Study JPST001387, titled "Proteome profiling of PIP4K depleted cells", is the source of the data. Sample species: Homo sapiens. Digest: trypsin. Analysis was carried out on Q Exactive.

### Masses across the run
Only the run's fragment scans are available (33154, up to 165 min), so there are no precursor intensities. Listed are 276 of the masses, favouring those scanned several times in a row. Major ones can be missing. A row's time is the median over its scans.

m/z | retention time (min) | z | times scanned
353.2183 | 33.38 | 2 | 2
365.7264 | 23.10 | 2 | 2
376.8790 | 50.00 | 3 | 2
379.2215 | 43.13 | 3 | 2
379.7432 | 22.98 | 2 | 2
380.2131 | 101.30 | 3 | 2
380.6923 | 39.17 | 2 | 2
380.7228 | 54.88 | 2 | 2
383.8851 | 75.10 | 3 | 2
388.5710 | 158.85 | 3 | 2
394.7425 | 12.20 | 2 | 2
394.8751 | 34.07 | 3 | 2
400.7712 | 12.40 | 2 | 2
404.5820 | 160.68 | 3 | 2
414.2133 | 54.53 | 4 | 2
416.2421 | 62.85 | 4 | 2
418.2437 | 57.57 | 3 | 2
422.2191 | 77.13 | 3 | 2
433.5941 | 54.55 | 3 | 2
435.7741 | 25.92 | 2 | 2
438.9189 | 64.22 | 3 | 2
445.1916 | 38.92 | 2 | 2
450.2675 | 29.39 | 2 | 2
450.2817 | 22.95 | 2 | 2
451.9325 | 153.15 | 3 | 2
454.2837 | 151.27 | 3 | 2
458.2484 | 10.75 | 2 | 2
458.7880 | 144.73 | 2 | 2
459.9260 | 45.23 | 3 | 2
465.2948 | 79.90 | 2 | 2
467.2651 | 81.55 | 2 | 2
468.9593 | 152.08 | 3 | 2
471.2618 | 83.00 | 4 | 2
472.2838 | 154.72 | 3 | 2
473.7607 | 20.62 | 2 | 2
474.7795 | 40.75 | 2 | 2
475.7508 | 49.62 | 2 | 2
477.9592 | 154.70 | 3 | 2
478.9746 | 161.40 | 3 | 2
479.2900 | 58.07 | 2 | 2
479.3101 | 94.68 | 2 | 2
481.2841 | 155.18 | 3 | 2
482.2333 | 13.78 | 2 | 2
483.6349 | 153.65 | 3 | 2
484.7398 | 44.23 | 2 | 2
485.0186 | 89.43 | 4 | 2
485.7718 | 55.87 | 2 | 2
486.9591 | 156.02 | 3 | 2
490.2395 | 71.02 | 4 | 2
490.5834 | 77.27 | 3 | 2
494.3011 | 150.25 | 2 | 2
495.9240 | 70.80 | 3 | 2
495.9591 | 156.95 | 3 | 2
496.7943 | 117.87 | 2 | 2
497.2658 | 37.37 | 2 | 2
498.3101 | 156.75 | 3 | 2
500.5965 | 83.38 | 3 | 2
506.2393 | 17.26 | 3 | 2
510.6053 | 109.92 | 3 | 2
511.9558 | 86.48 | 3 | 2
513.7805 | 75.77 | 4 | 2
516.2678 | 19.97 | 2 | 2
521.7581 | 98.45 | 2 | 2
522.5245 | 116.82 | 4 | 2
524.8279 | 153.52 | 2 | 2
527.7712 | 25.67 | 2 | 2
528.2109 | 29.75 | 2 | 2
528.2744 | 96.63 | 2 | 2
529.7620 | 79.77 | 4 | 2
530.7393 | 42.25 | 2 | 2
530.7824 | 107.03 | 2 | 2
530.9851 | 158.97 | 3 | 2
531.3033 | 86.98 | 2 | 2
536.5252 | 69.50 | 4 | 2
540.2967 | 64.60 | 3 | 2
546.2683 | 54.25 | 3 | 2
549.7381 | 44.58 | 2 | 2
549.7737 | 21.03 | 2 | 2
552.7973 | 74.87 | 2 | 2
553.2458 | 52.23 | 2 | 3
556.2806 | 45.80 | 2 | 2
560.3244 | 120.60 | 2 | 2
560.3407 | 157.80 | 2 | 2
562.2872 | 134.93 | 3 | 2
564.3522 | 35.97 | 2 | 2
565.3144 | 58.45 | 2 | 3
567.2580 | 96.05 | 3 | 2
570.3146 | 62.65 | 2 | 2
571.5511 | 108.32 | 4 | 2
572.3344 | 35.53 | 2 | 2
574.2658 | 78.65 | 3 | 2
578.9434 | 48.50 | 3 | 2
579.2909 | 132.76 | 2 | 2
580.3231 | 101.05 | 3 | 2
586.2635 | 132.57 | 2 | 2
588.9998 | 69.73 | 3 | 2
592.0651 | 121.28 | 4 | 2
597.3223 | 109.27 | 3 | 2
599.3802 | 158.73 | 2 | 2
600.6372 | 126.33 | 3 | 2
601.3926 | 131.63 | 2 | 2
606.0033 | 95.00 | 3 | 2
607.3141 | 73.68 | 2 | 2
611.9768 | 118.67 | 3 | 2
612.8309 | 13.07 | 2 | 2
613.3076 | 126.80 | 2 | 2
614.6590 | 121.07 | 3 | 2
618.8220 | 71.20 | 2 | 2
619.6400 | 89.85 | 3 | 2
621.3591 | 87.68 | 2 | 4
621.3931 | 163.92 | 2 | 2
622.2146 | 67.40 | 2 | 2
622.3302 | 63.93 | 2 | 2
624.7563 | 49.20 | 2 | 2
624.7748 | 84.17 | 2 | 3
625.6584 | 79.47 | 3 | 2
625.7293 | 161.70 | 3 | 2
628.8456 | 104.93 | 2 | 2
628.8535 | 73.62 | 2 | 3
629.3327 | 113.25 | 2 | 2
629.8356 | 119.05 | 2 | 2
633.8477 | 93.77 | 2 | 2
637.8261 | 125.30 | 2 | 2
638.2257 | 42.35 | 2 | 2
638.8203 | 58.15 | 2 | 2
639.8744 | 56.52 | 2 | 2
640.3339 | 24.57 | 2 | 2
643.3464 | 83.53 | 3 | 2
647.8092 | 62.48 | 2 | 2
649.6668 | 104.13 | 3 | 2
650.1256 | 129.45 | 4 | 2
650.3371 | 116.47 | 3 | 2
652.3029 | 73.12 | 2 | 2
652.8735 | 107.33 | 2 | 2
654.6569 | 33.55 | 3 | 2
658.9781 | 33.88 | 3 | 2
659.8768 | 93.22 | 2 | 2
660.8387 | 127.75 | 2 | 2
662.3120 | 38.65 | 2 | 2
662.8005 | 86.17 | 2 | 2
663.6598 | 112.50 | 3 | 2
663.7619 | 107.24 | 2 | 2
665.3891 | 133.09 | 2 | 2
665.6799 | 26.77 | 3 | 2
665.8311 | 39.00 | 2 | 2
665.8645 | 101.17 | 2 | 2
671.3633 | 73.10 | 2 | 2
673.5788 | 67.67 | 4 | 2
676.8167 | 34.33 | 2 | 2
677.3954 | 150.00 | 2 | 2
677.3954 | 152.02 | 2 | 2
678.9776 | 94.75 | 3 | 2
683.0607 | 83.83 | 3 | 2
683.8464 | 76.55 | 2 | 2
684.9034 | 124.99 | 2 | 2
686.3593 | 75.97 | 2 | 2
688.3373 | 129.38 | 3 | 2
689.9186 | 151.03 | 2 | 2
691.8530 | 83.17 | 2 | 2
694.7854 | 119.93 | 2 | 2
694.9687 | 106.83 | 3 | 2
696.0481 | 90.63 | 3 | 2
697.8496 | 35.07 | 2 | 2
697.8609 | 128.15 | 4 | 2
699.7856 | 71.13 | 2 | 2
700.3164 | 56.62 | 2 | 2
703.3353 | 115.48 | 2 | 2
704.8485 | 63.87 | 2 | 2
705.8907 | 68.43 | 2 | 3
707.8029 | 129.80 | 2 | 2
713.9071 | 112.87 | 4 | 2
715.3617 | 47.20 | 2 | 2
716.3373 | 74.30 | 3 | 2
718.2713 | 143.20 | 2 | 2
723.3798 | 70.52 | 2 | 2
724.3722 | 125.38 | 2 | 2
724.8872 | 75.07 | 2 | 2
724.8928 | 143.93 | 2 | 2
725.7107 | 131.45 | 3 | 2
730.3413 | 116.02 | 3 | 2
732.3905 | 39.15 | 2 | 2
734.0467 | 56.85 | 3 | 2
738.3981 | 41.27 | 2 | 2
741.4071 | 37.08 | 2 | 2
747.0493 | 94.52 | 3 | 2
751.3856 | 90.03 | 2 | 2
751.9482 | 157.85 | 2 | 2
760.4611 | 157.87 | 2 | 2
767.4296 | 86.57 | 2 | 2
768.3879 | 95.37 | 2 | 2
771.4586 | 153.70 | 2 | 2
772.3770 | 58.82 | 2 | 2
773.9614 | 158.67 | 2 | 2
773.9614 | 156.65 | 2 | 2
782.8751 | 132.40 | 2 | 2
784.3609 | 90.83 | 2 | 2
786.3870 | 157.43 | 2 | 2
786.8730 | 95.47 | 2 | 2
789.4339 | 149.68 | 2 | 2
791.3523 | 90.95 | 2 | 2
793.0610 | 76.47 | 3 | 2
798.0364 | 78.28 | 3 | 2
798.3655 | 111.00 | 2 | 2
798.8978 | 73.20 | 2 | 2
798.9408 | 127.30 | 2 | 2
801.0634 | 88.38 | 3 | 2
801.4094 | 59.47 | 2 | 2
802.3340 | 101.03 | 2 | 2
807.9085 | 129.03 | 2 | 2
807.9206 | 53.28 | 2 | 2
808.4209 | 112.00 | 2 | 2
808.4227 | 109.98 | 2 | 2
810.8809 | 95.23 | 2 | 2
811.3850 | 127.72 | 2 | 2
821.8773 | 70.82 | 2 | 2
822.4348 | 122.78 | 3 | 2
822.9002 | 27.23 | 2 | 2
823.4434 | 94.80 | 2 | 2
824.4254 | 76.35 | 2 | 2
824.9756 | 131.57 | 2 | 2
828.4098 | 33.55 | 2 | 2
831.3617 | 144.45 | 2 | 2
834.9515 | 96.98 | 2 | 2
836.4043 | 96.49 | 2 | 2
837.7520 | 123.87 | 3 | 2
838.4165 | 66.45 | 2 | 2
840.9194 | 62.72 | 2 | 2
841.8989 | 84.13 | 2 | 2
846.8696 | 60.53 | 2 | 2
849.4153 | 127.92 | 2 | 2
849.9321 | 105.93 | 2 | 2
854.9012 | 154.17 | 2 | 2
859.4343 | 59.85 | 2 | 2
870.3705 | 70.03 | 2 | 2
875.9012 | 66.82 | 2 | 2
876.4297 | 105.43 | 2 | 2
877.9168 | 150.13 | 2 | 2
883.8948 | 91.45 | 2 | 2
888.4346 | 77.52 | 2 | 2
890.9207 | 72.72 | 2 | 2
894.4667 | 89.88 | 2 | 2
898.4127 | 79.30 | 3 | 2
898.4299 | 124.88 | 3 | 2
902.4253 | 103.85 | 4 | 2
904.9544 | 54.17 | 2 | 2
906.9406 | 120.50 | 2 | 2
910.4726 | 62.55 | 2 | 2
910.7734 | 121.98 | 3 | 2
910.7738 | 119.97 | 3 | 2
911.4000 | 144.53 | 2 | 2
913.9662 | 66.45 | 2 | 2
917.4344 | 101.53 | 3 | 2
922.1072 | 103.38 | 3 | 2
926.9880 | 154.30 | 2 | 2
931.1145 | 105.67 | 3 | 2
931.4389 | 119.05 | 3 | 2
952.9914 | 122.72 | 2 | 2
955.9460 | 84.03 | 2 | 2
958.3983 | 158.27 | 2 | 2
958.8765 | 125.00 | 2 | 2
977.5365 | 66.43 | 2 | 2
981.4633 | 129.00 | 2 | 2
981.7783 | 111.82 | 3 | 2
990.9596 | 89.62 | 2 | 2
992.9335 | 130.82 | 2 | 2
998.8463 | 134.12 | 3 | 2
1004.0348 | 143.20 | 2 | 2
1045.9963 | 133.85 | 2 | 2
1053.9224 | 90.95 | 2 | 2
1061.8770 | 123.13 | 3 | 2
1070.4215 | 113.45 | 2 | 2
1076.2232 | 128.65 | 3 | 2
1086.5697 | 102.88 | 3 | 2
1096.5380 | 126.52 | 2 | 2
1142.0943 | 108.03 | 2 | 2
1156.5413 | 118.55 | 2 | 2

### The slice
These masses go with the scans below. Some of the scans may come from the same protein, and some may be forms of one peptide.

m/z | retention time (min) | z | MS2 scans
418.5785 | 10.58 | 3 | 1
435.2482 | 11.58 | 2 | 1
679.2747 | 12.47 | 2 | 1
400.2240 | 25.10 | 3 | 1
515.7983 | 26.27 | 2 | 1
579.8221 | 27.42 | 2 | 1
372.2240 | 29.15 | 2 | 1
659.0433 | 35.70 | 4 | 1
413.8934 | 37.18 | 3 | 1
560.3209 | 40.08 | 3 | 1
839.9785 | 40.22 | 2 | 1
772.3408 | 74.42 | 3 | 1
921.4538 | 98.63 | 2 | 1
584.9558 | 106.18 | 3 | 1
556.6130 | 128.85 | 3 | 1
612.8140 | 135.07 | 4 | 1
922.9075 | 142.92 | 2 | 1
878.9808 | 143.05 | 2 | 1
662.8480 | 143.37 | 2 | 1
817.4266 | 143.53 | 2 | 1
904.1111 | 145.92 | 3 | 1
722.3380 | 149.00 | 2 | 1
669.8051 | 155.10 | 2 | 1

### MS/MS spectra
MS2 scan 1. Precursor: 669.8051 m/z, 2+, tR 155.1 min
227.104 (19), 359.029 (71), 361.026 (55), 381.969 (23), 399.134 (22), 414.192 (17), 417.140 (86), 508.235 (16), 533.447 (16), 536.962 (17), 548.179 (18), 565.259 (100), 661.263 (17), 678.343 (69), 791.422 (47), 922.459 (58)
Ranking:
1. C(+39.99)SSVMLLGMMAR | 35%
Fragment assignments: 565.259 = y5, 417.140 = b4, 678.343 = y6, 922.459 = y8, 791.422 = y7, 399.134 = b4-18, 548.179 = b5, 661.263 = b6, 508.235 = y4

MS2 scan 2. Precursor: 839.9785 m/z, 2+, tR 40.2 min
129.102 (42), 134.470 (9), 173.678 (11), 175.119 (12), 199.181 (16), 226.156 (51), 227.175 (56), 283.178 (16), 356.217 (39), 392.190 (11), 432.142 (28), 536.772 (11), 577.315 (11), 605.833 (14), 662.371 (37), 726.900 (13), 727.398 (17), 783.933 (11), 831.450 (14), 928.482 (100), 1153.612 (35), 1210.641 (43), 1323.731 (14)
Ranking:
1. LLELGPKPEVAQQTR | 90%
Fragment assignments: 928.482 = y8, 227.175 = b2, 226.156 = internal PK, 1210.641 = y11, 356.217 = b3, 662.371 = y12^2, 1153.612 = y10, 727.398 = y13^2+i, 199.181 = a2, 283.178 = internal GPK, 831.450 = p-17^2, 1323.731 = y12, 605.833 = y11^2, 726.900 = y13^2, 175.119 = y1, 577.315 = y10^2

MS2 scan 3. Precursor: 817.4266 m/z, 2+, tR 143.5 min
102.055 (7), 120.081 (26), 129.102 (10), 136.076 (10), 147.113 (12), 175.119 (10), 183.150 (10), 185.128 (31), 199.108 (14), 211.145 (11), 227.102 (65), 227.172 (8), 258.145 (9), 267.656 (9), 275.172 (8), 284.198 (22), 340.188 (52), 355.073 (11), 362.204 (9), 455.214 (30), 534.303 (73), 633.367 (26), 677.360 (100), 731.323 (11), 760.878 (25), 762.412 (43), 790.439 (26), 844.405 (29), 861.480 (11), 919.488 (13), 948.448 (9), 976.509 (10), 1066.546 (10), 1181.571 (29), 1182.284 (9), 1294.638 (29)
Ranking:
1. IPELDFEIPAFSQK | 99%
Fragment assignments: 677.360 = y6, 227.102 = internal PE, 340.188 = b3, 455.214 = internal PELD, 844.405 = b7, 1181.571 = y10, 790.439 = y7, 120.081 = imm(F), 760.878 = y13^2, 199.108 = internal PE-28, 919.488 = y8, 147.113 = y1, 731.323 = internal PELDFE, 211.145 = b2, 1066.546 = y9, 129.102 = y1-18, 183.150 = a2, 362.204 = y3, 258.145 = y2-17, 275.172 = y2, 102.055 = imm(E)

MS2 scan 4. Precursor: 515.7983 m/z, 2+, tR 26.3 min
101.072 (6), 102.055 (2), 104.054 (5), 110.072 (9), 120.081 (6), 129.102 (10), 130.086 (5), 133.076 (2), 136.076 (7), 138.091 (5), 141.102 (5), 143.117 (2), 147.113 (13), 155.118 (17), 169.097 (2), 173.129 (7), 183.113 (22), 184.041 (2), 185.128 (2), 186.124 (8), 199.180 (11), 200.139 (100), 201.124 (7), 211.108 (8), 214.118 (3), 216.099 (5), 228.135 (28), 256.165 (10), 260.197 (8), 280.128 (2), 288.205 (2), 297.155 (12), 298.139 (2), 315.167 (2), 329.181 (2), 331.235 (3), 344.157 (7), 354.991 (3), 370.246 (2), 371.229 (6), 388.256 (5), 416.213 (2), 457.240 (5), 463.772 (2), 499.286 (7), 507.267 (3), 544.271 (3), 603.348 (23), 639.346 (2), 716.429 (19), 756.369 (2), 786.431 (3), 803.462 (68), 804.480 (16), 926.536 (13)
Ranking:
1. NLSLSQQLK | 99%
Fragment assignments: 200.139 = a2, 803.462 = y7, 228.135 = b2, 603.348 = y5, 183.113 = internal LS-18, 716.429 = y6, 147.113 = y1, 297.155 = b3-18, 129.102 = y1-18, 260.197 = y2, 211.108 = b2-17, 201.124 = internal LS, 344.157 = internal SQQ, 173.129 = internal LS-28, 499.286 = y4-17, 101.072 = imm(Q), 371.229 = y3-17, 130.086 = y1-17, 388.256 = y3, 216.099 = internal SQ, 457.240 = internal LSQQ, 786.431 = y7-17, 370.246 = y3-18, 315.167 = b3, 298.139 = b3-17, 416.213 = internal SLSQ, 329.181 = internal LSQ

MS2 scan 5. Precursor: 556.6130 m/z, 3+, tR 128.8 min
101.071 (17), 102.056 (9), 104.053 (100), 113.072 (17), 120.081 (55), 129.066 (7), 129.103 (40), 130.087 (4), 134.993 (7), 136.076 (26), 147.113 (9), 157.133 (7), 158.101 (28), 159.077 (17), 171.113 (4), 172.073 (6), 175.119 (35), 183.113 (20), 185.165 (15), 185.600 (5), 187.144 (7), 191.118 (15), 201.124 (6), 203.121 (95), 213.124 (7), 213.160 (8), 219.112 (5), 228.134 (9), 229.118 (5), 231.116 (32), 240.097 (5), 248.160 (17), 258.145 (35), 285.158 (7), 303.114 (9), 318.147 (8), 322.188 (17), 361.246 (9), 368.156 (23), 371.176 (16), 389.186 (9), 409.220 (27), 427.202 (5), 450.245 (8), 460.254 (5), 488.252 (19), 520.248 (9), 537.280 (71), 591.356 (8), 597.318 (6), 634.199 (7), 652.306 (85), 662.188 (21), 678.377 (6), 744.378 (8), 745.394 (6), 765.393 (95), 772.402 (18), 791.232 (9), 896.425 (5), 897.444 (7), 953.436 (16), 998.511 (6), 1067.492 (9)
Ranking:
1. MVSAVLNGMLDQSFR | 99%
Fragment assignments: 104.053 = imm(M), 203.121 = a2, 765.393 = y6, 652.306 = y5, 537.280 = y4, 120.081 = imm(F), 258.145 = internal VSA, 175.119 = y1, 231.116 = b2, 409.220 = y3, 488.252 = b5, 772.402 = b8, 101.071 = imm(Q), 322.188 = y2, 159.077 = internal SA, 371.176 = b4-18, 185.165 = internal VL-28, 520.248 = y4-17, 303.114 = internal NGM, 1067.492 = y9, 389.186 = b4, 228.134 = internal LN, 318.147 = b3, 213.160 = internal VL, 285.158 = internal LNG, 201.124 = internal LD-28, 172.073 = internal NG, 998.511 = b10-18, 896.425 = y7, 229.118 = internal LD, 171.113 = internal AV

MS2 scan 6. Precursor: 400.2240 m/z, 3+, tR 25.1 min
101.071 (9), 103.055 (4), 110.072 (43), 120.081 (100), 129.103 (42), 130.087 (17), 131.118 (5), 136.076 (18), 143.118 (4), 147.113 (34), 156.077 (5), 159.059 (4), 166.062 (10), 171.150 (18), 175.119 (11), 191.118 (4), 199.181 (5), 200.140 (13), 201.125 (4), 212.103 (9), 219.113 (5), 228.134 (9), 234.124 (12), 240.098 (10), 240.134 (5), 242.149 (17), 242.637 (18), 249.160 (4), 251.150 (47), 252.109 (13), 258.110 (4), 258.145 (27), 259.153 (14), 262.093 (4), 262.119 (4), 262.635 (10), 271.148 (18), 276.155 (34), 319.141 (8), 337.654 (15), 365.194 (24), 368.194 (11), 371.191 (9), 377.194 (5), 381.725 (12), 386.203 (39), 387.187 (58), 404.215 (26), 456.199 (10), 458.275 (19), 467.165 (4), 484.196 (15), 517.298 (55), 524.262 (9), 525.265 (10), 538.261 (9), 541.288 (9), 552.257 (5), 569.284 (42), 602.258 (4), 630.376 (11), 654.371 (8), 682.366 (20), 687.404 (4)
Ranking:
1. IHNFGLIQEK | 99%
Fragment assignments: 120.081 = imm(F), 387.187 = y3-17, 517.298 = y4, 251.150 = b2, 110.072 = imm(H), 129.103 = y1-18, 569.284 = b5, 386.203 = y3-18, 147.113 = y1, 276.155 = y2, 258.145 = y2-18, 404.215 = y3, 365.194 = b3, 682.366 = b6, 130.087 = y1-17, 242.149 = internal IQ, 259.153 = y4^2, 252.109 = internal HN, 234.124 = internal NF-28, 630.376 = y5, 240.098 = internal QE-18, 456.199 = internal HNFG, 541.288 = a5, 101.071 = imm(Q), 371.191 = internal IQE, 654.371 = a6, 319.141 = internal NFG, 552.257 = b5-17, 687.404 = y6, 258.110 = internal QE, 262.119 = internal NF

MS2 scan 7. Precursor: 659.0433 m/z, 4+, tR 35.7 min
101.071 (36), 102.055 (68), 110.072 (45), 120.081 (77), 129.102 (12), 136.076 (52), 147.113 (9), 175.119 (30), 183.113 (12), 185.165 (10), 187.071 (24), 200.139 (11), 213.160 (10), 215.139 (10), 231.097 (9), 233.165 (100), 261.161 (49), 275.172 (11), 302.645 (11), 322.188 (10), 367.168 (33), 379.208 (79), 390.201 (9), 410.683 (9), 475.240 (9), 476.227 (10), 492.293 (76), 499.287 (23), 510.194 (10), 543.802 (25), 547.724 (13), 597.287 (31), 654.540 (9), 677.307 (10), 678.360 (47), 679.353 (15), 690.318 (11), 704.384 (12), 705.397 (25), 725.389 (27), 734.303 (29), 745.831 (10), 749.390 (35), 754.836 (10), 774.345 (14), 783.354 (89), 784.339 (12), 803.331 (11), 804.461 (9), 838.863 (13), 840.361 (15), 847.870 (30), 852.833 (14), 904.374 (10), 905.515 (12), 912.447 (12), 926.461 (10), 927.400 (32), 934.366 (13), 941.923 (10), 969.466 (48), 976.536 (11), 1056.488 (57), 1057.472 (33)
Ranking:
1. QVQHEESTEGEADHSGYAGELGFR | 99%
Fragment assignments: 783.354 = y15^2, 379.208 = y3, 120.081 = imm(F), 492.293 = y4, 102.055 = imm(E), 136.076 = imm(Y), 969.466 = y9, 678.360 = y6, 110.072 = imm(H), 101.071 = a1, 749.390 = y7, 367.168 = b6-18^2, 597.287 = y11^2, 847.870 = y16^2, 175.119 = y1, 734.303 = b6-17, 187.071 = internal EG, 852.833 = b16-17^2, 774.345 = y15-18^2, 934.366 = b17-17^2, 838.863 = y16-18^2, 912.447 = y8, 200.139 = a2, 302.645 = b5-18^2, 690.318 = y13^2, 745.831 = y14-18^2, 754.836 = y14^2, 941.923 = y18^2, 322.188 = y2, 476.227 = b4-17, 410.683 = b7-18^2, 654.540 = p-18^4, 475.240 = b4-18, 231.097 = internal TE

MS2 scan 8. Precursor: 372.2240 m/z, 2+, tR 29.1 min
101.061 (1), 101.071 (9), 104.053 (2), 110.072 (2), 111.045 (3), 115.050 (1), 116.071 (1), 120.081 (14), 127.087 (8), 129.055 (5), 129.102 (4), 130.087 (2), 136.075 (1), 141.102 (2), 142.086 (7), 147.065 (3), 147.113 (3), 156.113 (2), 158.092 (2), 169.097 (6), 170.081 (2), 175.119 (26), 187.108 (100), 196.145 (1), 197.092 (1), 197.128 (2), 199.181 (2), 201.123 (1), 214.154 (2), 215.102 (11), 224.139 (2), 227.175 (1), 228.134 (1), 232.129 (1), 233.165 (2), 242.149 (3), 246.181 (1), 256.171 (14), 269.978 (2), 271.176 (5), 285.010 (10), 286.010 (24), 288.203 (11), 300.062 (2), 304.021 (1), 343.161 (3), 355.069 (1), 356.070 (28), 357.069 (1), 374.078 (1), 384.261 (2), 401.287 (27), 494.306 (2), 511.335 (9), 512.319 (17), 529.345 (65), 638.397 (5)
Ranking:
1. (+42.01)-ATAAVLR | 80%
Fragment assignments: 187.108 = a2, 529.345 = y5, 175.119 = y1, 512.319 = y5-17, 215.102 = b2, 288.203 = y2, 271.176 = y2-17, 242.149 = internal AAV, 158.092 = y1-17, 197.092 = b2-18

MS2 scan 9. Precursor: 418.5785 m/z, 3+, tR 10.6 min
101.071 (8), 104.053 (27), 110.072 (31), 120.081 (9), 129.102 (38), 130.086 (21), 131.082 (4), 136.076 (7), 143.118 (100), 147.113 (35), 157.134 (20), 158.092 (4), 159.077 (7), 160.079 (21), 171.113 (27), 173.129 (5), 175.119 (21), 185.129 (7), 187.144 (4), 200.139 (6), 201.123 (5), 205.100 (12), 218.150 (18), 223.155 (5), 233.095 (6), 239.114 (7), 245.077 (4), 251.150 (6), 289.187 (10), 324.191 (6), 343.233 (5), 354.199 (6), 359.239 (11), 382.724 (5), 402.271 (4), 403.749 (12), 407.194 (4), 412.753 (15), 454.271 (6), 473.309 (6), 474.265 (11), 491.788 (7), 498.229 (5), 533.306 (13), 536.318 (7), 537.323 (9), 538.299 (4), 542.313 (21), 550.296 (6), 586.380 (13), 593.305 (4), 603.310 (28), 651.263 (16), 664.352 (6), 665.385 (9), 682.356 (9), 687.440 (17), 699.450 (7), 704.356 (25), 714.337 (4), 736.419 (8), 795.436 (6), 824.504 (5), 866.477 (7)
Ranking:
1. AVTGTHTLALAAK | 99%
Fragment assignments: 143.118 = a2, 129.102 = y1-18, 147.113 = y1, 110.072 = imm(H), 171.113 = b2, 130.086 = y1-17, 542.313 = y11^2, 157.134 = internal LA-28, 218.150 = y2, 687.440 = y7, 412.753 = y8^2, 533.306 = y11-18^2, 403.749 = y8-18^2, 474.265 = b10-18^2, 289.187 = y3, 185.129 = internal LA, 239.114 = internal TH, 159.077 = internal TG, 491.788 = y10^2, 473.309 = y5, 454.271 = y9-18^2, 200.139 = y2-18, 824.504 = y8, 201.123 = y2-17, 131.082 = internal TG-28, 402.271 = y4

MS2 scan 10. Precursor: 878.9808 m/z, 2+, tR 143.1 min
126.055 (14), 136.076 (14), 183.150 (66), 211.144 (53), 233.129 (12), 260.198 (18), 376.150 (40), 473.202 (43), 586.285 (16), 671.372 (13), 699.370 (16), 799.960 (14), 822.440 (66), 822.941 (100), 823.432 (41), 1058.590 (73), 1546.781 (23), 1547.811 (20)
Ranking:
1. LPPYDIPGMVSVVELK | 90%
Fragment assignments: 822.941 = y15^2+i, 1058.590 = y10, 183.150 = a2, 822.440 = y15^2, 211.144 = b2, 473.202 = internal PPYD, 376.150 = internal PYD, 260.198 = y2, 699.370 = b6, 586.285 = b5, 136.076 = imm(Y), 671.372 = a6

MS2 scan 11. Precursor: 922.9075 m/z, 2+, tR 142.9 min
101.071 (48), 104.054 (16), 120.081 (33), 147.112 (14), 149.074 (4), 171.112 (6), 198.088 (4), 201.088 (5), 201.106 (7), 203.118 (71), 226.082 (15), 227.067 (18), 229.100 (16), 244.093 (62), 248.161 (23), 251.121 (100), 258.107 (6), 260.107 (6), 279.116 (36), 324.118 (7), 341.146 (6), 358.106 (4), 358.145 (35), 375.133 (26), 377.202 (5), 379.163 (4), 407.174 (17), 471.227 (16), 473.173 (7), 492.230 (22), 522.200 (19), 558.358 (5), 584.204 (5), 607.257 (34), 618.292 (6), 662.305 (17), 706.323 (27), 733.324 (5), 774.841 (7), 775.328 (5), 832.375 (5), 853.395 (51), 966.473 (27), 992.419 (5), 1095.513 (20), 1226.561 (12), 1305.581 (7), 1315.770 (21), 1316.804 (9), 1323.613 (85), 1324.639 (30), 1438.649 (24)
Ranking:
1. FMQDPMEIFVDDETK | 99%
Fragment assignments: 251.121 = a2, 1323.613 = y11, 244.093 = internal QD, 853.395 = y7, 101.071 = imm(Q), 279.116 = b2, 358.145 = internal PME, 607.257 = y5, 120.081 = imm(F), 966.473 = y8, 706.323 = y6, 375.133 = internal MQD, 1438.649 = y12, 248.161 = y2, 492.230 = y4, 1095.513 = y9, 522.200 = b4, 407.174 = b3, 662.305 = y11^2, 104.054 = imm(M), 229.100 = internal PM, 471.227 = internal PMEI, 147.112 = y1, 1226.561 = y10, 473.173 = internal DPME, 201.106 = internal PM-28, 774.841 = y13-18^2, 618.292 = internal PMEIF, 341.146 = internal QDP, 260.107 = internal MQ, 992.419 = b8, 377.202 = y3

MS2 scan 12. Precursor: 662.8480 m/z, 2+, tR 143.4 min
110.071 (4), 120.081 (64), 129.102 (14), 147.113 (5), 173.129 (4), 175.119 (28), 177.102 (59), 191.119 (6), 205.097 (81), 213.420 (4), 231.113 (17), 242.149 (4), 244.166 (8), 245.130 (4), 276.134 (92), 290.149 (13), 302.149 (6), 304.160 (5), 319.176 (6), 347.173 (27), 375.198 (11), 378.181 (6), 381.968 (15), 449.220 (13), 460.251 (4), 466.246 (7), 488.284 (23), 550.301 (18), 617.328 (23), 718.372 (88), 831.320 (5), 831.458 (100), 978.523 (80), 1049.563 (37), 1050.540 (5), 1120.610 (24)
Ranking:
1. GFAAFLTELAER | 99%
Fragment assignments: 831.458 = y7, 276.134 = b3, 718.372 = y6, 205.097 = b2, 978.523 = y8, 120.081 = imm(F), 177.102 = a2, 1049.563 = y9, 175.119 = y1, 347.173 = b4, 1120.610 = y10, 617.328 = y5, 488.284 = y4, 290.149 = internal FAA, 375.198 = y3, 319.176 = a4, 304.160 = y2

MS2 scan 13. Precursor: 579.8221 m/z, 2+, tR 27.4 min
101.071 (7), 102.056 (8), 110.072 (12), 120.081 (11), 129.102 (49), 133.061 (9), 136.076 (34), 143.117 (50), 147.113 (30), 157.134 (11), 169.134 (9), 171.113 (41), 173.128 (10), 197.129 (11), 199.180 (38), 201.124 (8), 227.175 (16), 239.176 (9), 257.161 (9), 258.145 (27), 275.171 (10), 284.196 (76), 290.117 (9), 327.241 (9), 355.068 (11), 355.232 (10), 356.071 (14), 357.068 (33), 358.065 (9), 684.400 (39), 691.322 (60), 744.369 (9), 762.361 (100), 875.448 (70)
Ranking:
1. GIILAGTEEQK | 99%
Fragment assignments: 762.361 = y7, 284.196 = b3, 875.448 = y8, 691.322 = y6, 143.117 = a2, 129.102 = y1-18, 171.113 = b2, 199.180 = internal II-28, 147.113 = y1, 258.145 = y2-17, 227.175 = internal II, 355.232 = internal ILAG, 275.171 = y2, 257.161 = y2-18, 102.056 = imm(E), 101.071 = imm(Q)

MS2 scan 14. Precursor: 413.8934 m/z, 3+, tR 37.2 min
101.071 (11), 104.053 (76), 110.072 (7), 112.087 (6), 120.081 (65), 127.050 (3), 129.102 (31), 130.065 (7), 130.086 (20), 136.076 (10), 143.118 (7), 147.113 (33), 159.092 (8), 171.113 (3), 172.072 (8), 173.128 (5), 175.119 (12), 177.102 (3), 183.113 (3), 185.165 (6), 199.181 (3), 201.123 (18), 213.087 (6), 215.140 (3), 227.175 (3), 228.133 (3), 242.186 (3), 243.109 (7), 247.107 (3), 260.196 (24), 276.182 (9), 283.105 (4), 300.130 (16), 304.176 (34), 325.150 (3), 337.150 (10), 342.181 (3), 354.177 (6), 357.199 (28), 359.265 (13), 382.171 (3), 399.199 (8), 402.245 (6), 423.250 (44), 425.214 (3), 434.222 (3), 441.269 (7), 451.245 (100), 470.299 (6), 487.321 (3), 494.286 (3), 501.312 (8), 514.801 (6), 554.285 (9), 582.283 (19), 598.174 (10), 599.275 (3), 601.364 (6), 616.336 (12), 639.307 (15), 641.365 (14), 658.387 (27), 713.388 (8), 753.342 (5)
Ranking:
1. RFFMGNQVLK | 99%
Fragment assignments: 451.245 = b3, 104.053 = imm(M), 120.081 = imm(F), 423.250 = a3, 304.176 = b2, 147.113 = y1, 129.102 = y1-18, 658.387 = y6, 260.196 = y2, 130.086 = y1-17, 582.283 = b4, 300.130 = internal GNQ, 639.307 = b5, 641.365 = y6-17, 359.265 = y3, 101.071 = imm(Q), 276.182 = a2, 554.285 = a4, 172.072 = internal GN, 399.199 = internal GNQV, 243.109 = internal NQ, 601.364 = y5, 112.087 = imm(R-17), 470.299 = y4-17, 753.342 = b6, 228.133 = internal QV, 487.321 = y4, 434.222 = b3-17, 242.186 = y2-18

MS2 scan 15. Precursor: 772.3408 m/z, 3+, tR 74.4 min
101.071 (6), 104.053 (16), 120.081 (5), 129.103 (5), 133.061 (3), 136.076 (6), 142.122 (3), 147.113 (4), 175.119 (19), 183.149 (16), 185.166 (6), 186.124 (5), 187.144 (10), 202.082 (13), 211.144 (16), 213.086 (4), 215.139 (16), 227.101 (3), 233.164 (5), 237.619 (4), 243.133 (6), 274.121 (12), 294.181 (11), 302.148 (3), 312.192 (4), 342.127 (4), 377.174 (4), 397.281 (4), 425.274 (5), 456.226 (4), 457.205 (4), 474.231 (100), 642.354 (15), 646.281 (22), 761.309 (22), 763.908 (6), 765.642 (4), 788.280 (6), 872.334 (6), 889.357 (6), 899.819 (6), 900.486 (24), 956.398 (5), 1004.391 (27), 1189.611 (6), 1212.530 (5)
Ranking:
1. LTPLPEDNSMNVDQDGDPSDR | 99%
Fragment assignments: 474.231 = y4, 1004.391 = y9, 761.309 = y7, 646.281 = y6, 175.119 = y1, 183.149 = internal PL-28, 215.139 = b2, 104.053 = imm(M), 211.144 = internal PL, 202.082 = internal NS, 294.181 = b3-18, 187.144 = a2, 889.357 = y8, 101.071 = imm(Q), 872.334 = y8-17, 425.274 = b4, 377.174 = y3, 397.281 = a4, 213.086 = internal DP, 312.192 = b3, 237.619 = y4^2, 457.205 = y4-17, 342.127 = internal PED, 456.226 = y4-18, 227.101 = internal PE

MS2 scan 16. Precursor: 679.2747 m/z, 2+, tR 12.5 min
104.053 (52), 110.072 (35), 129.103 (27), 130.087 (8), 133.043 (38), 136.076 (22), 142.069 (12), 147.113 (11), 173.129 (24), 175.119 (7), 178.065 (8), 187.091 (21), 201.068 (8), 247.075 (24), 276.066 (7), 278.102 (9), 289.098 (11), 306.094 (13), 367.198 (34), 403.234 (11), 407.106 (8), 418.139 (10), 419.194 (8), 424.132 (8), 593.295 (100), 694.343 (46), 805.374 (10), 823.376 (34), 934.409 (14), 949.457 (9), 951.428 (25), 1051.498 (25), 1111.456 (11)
Ranking:
1. MDC(+57.02)QETPEGYK | 99%
Fragment assignments: 593.295 = y5, 104.053 = imm(M), 694.343 = y6, 133.043 = imm(C(cam)), 367.198 = y3, 823.376 = y7, 129.103 = y1-18, 247.075 = b2, 136.076 = imm(Y), 934.409 = y8-17, 289.098 = internal C(+57.02)Q, 147.113 = y1, 418.139 = internal C(+57.02)QE, 805.374 = y7-18, 407.106 = b3, 130.087 = y1-17, 276.066 = internal DC(+57.02)

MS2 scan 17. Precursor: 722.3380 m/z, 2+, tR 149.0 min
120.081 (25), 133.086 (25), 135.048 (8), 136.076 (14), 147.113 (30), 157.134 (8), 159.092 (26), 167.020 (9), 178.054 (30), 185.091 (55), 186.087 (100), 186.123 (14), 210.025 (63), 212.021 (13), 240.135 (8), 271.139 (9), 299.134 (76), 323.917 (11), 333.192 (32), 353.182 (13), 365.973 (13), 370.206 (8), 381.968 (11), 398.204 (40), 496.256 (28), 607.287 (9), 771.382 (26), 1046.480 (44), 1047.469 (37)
Ranking:
1. (+42.01)-AANVGSMFQYWK | 99%
Fragment assignments: 186.087 = internal AN, 299.134 = b3, 185.091 = b2, 1046.480 = y8, 398.204 = b4, 333.192 = y2, 147.113 = y1, 496.256 = y3, 771.382 = y5, 159.092 = imm(W), 120.081 = imm(F), 136.076 = imm(Y), 271.139 = a3, 607.287 = y4-17, 370.206 = a4

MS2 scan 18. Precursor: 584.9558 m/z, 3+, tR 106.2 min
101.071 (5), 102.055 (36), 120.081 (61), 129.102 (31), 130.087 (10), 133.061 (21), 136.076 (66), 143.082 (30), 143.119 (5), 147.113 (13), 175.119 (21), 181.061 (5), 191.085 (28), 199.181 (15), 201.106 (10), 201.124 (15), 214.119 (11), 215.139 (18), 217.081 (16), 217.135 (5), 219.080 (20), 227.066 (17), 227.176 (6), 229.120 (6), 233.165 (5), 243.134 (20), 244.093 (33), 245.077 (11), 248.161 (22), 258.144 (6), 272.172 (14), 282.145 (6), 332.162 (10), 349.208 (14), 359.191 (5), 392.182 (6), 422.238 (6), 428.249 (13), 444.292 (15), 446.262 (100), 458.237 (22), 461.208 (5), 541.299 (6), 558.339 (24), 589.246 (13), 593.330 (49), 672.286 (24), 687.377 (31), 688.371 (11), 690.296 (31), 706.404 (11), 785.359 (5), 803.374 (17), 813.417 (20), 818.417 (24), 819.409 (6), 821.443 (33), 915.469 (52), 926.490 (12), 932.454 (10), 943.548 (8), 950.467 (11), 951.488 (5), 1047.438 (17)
Ranking:
1. DEKTDTLEDLFPTTK | 99%
Fragment assignments: 446.262 = y4, 120.081 = imm(F), 593.330 = y5, 102.055 = imm(E), 821.443 = y7, 690.296 = b6, 129.102 = y1-18, 672.286 = b6-18, 248.161 = y2, 243.134 = internal LE, 215.139 = internal TL, 1047.438 = b9, 803.374 = b7, 227.066 = b2-18, 217.081 = a2, 201.124 = internal DL-28, 349.208 = y3, 428.249 = y4-18, 147.113 = y1, 589.246 = b5, 245.077 = b2, 706.404 = y6, 130.087 = y1-17, 229.120 = internal DL, 819.409 = y14^2, 258.144 = internal EK, 785.359 = b7-18, 359.191 = internal EKT

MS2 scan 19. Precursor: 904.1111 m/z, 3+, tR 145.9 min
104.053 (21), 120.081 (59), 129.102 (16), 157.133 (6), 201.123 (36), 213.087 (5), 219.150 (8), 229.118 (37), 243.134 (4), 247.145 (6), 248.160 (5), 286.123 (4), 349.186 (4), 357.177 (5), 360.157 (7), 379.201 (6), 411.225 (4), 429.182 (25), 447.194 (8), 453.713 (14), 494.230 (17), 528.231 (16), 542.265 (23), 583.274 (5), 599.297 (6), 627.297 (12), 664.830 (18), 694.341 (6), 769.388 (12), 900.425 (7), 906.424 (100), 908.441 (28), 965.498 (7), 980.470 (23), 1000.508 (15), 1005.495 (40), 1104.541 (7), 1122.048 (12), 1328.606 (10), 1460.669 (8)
Ranking:
1. DIMSIYKEPPPGMFVVPDTVDMTK | 99%
Fragment assignments: 906.424 = y8, 120.081 = imm(F), 1005.495 = y9, 229.118 = b2, 201.123 = a2, 429.182 = b4-18, 980.470 = b8, 542.265 = b5-18, 104.053 = imm(M), 664.830 = b12^2, 494.230 = y4, 129.102 = y1-18, 528.231 = internal PDTVD, 453.713 = y8^2, 627.297 = internal PPPGMF, 447.194 = b4, 219.150 = internal FV-28, 1104.541 = y10, 360.157 = b3, 379.201 = y3, 694.341 = y6, 247.145 = internal FV, 213.087 = internal PD, 248.160 = y2, 349.186 = internal PPPG, 411.225 = internal VVPD, 286.123 = internal PGM

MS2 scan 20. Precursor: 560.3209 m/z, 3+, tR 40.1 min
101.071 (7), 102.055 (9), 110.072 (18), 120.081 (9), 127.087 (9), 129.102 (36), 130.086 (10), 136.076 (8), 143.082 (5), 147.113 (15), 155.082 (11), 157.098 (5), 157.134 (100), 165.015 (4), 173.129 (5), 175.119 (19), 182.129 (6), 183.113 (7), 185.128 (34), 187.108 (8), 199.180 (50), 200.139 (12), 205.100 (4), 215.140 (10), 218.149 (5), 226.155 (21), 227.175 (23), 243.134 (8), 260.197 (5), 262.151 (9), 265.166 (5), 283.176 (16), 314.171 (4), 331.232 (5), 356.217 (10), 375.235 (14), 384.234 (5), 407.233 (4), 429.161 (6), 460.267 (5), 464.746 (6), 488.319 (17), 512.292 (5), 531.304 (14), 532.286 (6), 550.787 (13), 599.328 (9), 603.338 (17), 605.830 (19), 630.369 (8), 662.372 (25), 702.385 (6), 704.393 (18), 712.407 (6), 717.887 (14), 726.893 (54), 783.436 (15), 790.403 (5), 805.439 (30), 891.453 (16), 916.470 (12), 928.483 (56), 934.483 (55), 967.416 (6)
Same neutral mass as scan 2, at another charge and at about the same time. The peaks in common include scan 2's b2, b3, y1, y8, y11^2, y12^2 and y13^2.
Ranking:
1. LLELGPKPEVAQQTR | 99%
Fragment assignments: 928.483 = y8, 726.893 = y13^2, 199.180 = a2, 662.372 = y12^2, 227.175 = b2, 605.830 = y11^2, 175.119 = y1, 283.176 = internal GPK, 783.436 = y14^2, 717.887 = y13-18^2, 356.217 = b3, 102.055 = imm(E), 101.071 = imm(Q), 532.286 = y4, 702.385 = y6, 464.746 = y8^2
Looks chimeric with: AIETTDIISR/2 at m/z 559.81, with 185.128 = b2, 262.151 = y2, 314.171 = b3, 375.235 = y3, 488.319 = y4, 704.393 = y6, 805.439 = y7, 934.483 = y8

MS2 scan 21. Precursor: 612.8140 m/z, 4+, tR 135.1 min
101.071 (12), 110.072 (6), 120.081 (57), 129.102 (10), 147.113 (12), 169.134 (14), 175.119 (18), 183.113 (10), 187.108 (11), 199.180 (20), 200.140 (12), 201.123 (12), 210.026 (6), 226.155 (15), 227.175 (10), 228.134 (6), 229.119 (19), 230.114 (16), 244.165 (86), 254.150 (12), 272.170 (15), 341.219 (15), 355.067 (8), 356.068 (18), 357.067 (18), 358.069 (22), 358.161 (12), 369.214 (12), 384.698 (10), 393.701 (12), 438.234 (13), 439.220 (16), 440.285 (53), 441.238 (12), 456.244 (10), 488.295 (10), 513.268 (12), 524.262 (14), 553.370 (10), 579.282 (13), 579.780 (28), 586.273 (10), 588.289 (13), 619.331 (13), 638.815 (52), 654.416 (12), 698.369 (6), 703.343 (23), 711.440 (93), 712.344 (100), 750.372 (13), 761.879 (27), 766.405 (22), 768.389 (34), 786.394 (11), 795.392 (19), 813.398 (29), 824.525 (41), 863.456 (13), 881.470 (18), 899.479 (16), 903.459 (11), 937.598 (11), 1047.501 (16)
Ranking:
1. QVLDLEDLVFTQGSHFMANKR | 99%
Fragment assignments: 712.344 = y12^2, 120.081 = imm(F), 638.815 = y11^2, 813.398 = b7, 579.780 = y10-17^2, 761.879 = y13^2, 703.343 = y18^3, 766.405 = y6, 795.392 = b7-18, 229.119 = internal LD, 175.119 = y1, 230.114 = internal TQ, 1047.501 = y9, 439.220 = b4-17, 341.219 = b3, 524.262 = y9^2, 619.331 = y5, 588.289 = y10^2, 438.234 = b4-18, 579.282 = y10-18^2, 101.071 = a1, 358.161 = internal DLE, 201.123 = internal LD-28, 200.140 = a2, 903.459 = y7, 456.244 = b4, 488.295 = y4, 228.134 = b2, 698.369 = b6, 110.072 = imm(H)

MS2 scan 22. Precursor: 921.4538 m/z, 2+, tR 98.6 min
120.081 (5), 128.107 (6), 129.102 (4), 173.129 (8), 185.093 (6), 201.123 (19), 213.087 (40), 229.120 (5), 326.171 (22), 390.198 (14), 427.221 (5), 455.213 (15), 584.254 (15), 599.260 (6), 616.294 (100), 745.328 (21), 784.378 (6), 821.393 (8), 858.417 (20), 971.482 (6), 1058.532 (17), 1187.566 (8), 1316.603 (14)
Ranking:
1. VTPDIEESLLEPENEK | 99%
Fragment assignments: 616.294 = y5, 213.087 = internal PD, 326.171 = internal PDI, 745.328 = y6, 858.417 = y7, 201.123 = b2, 1058.532 = y9, 455.213 = internal PDIE, 584.254 = internal PDIEE, 390.198 = y3, 1316.603 = y11, 821.393 = y14^2, 1187.566 = y10, 173.129 = a2, 599.260 = y5-17, 185.093 = internal PD-28, 784.378 = b7, 229.120 = internal DI, 129.102 = y1-18

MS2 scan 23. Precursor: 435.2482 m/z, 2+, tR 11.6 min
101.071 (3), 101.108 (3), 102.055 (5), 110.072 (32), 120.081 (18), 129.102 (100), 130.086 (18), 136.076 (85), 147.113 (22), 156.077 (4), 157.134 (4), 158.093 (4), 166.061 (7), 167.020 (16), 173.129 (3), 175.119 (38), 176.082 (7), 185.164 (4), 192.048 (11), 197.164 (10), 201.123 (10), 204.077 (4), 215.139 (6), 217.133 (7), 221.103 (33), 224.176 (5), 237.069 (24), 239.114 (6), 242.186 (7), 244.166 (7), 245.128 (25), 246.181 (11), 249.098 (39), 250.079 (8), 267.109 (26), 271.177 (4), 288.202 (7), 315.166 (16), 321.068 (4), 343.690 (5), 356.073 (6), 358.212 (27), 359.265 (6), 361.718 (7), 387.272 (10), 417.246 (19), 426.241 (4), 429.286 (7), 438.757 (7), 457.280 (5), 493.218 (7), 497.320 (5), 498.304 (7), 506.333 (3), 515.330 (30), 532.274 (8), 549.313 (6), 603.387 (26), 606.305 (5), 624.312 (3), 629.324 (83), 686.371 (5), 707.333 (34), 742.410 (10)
Ranking:
1. EHPFLVK | 99%
Fragment assignments: 129.102 = y1-18, 249.098 = b2-18, 110.072 = imm(H), 358.212 = internal PFL, 267.109 = b2, 603.387 = y5, 147.113 = y1, 120.081 = imm(F), 130.086 = y1-17, 246.181 = y2, 493.218 = b4-18, 239.114 = a2, 359.265 = y3, 457.280 = internal PFLV, 606.305 = b5-18, 102.055 = a1, 426.241 = p-18^2, 101.108 = imm(K), 506.333 = y4, 624.312 = b5

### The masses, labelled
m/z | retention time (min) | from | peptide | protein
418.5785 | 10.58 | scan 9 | AVTGTHTLALAAK | EIF2B2
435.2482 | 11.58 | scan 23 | EHPFLVK | PRKDC
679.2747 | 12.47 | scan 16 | MDC(+57.02)QETPEGYK | FLNB
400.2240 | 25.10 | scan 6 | IHNFGLIQEK | ACADVL
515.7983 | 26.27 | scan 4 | NLSLSQQLK | PGM2
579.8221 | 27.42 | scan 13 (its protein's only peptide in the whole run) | GIILAGTEEQK | ACAD9 (rests on one peptide)
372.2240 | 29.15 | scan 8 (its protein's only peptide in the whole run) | (+42.01)-ATAAVLR (uncertain) | HSPH1, if the peptide is right (rests on one peptide)
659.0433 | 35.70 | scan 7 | QVQHEESTEGEADHSGYAGELGFR | UFD1
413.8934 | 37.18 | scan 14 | RFFMGNQVLK | XRCC5
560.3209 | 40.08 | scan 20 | LLELGPKPEVAQQTR | COPA
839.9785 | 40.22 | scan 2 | LLELGPKPEVAQQTR | COPA
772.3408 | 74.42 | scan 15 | LTPLPEDNSMNVDQDGDPSDR | PRKDC
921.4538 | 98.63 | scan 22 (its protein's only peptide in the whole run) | VTPDIEESLLEPENEK | SAFB2 (rests on one peptide)
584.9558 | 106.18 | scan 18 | DEKTDTLEDLFPTTK | XRCC5
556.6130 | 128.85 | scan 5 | MVSAVLNGMLDQSFR | PRKDC
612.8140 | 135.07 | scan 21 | QVLDLEDLVFTQGSHFMANKR | SNRNP200
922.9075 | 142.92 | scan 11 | FMQDPMEIFVDDETK | DDX39B
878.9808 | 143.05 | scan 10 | LPPYDIPGMVSVVELK | NUP160
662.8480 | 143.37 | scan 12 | GFAAFLTELAER | NCAPD2
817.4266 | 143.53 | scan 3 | IPELDFEIPAFSQK | ZPR1
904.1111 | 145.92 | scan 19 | DIMSIYKEPPPGMFVVPDTVDMTK | UBE2Z
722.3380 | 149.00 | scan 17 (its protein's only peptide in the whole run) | (+42.01)-AANVGSMFQYWK | CUX2 (or a close relative) (rests on one peptide)
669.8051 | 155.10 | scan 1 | C(+39.99)SSVMLLGMMAR (only a guess) | NCAPD2, if the peptide is right

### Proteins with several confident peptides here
- Scans 5, 15 and 23: 3 peptides of DNA-dependent protein kinase catalytic subunit (PRKDC, P78527). These scans cover residues 1592-1606, 3197-3217 and 3747-3753 of its 4128 residues.
- Scans 14 and 18: 2 peptides of X-ray repair cross-complementing protein 5 (XRCC5, P13010). These scans cover residues 354-363 and 467-481 of its 732 residues.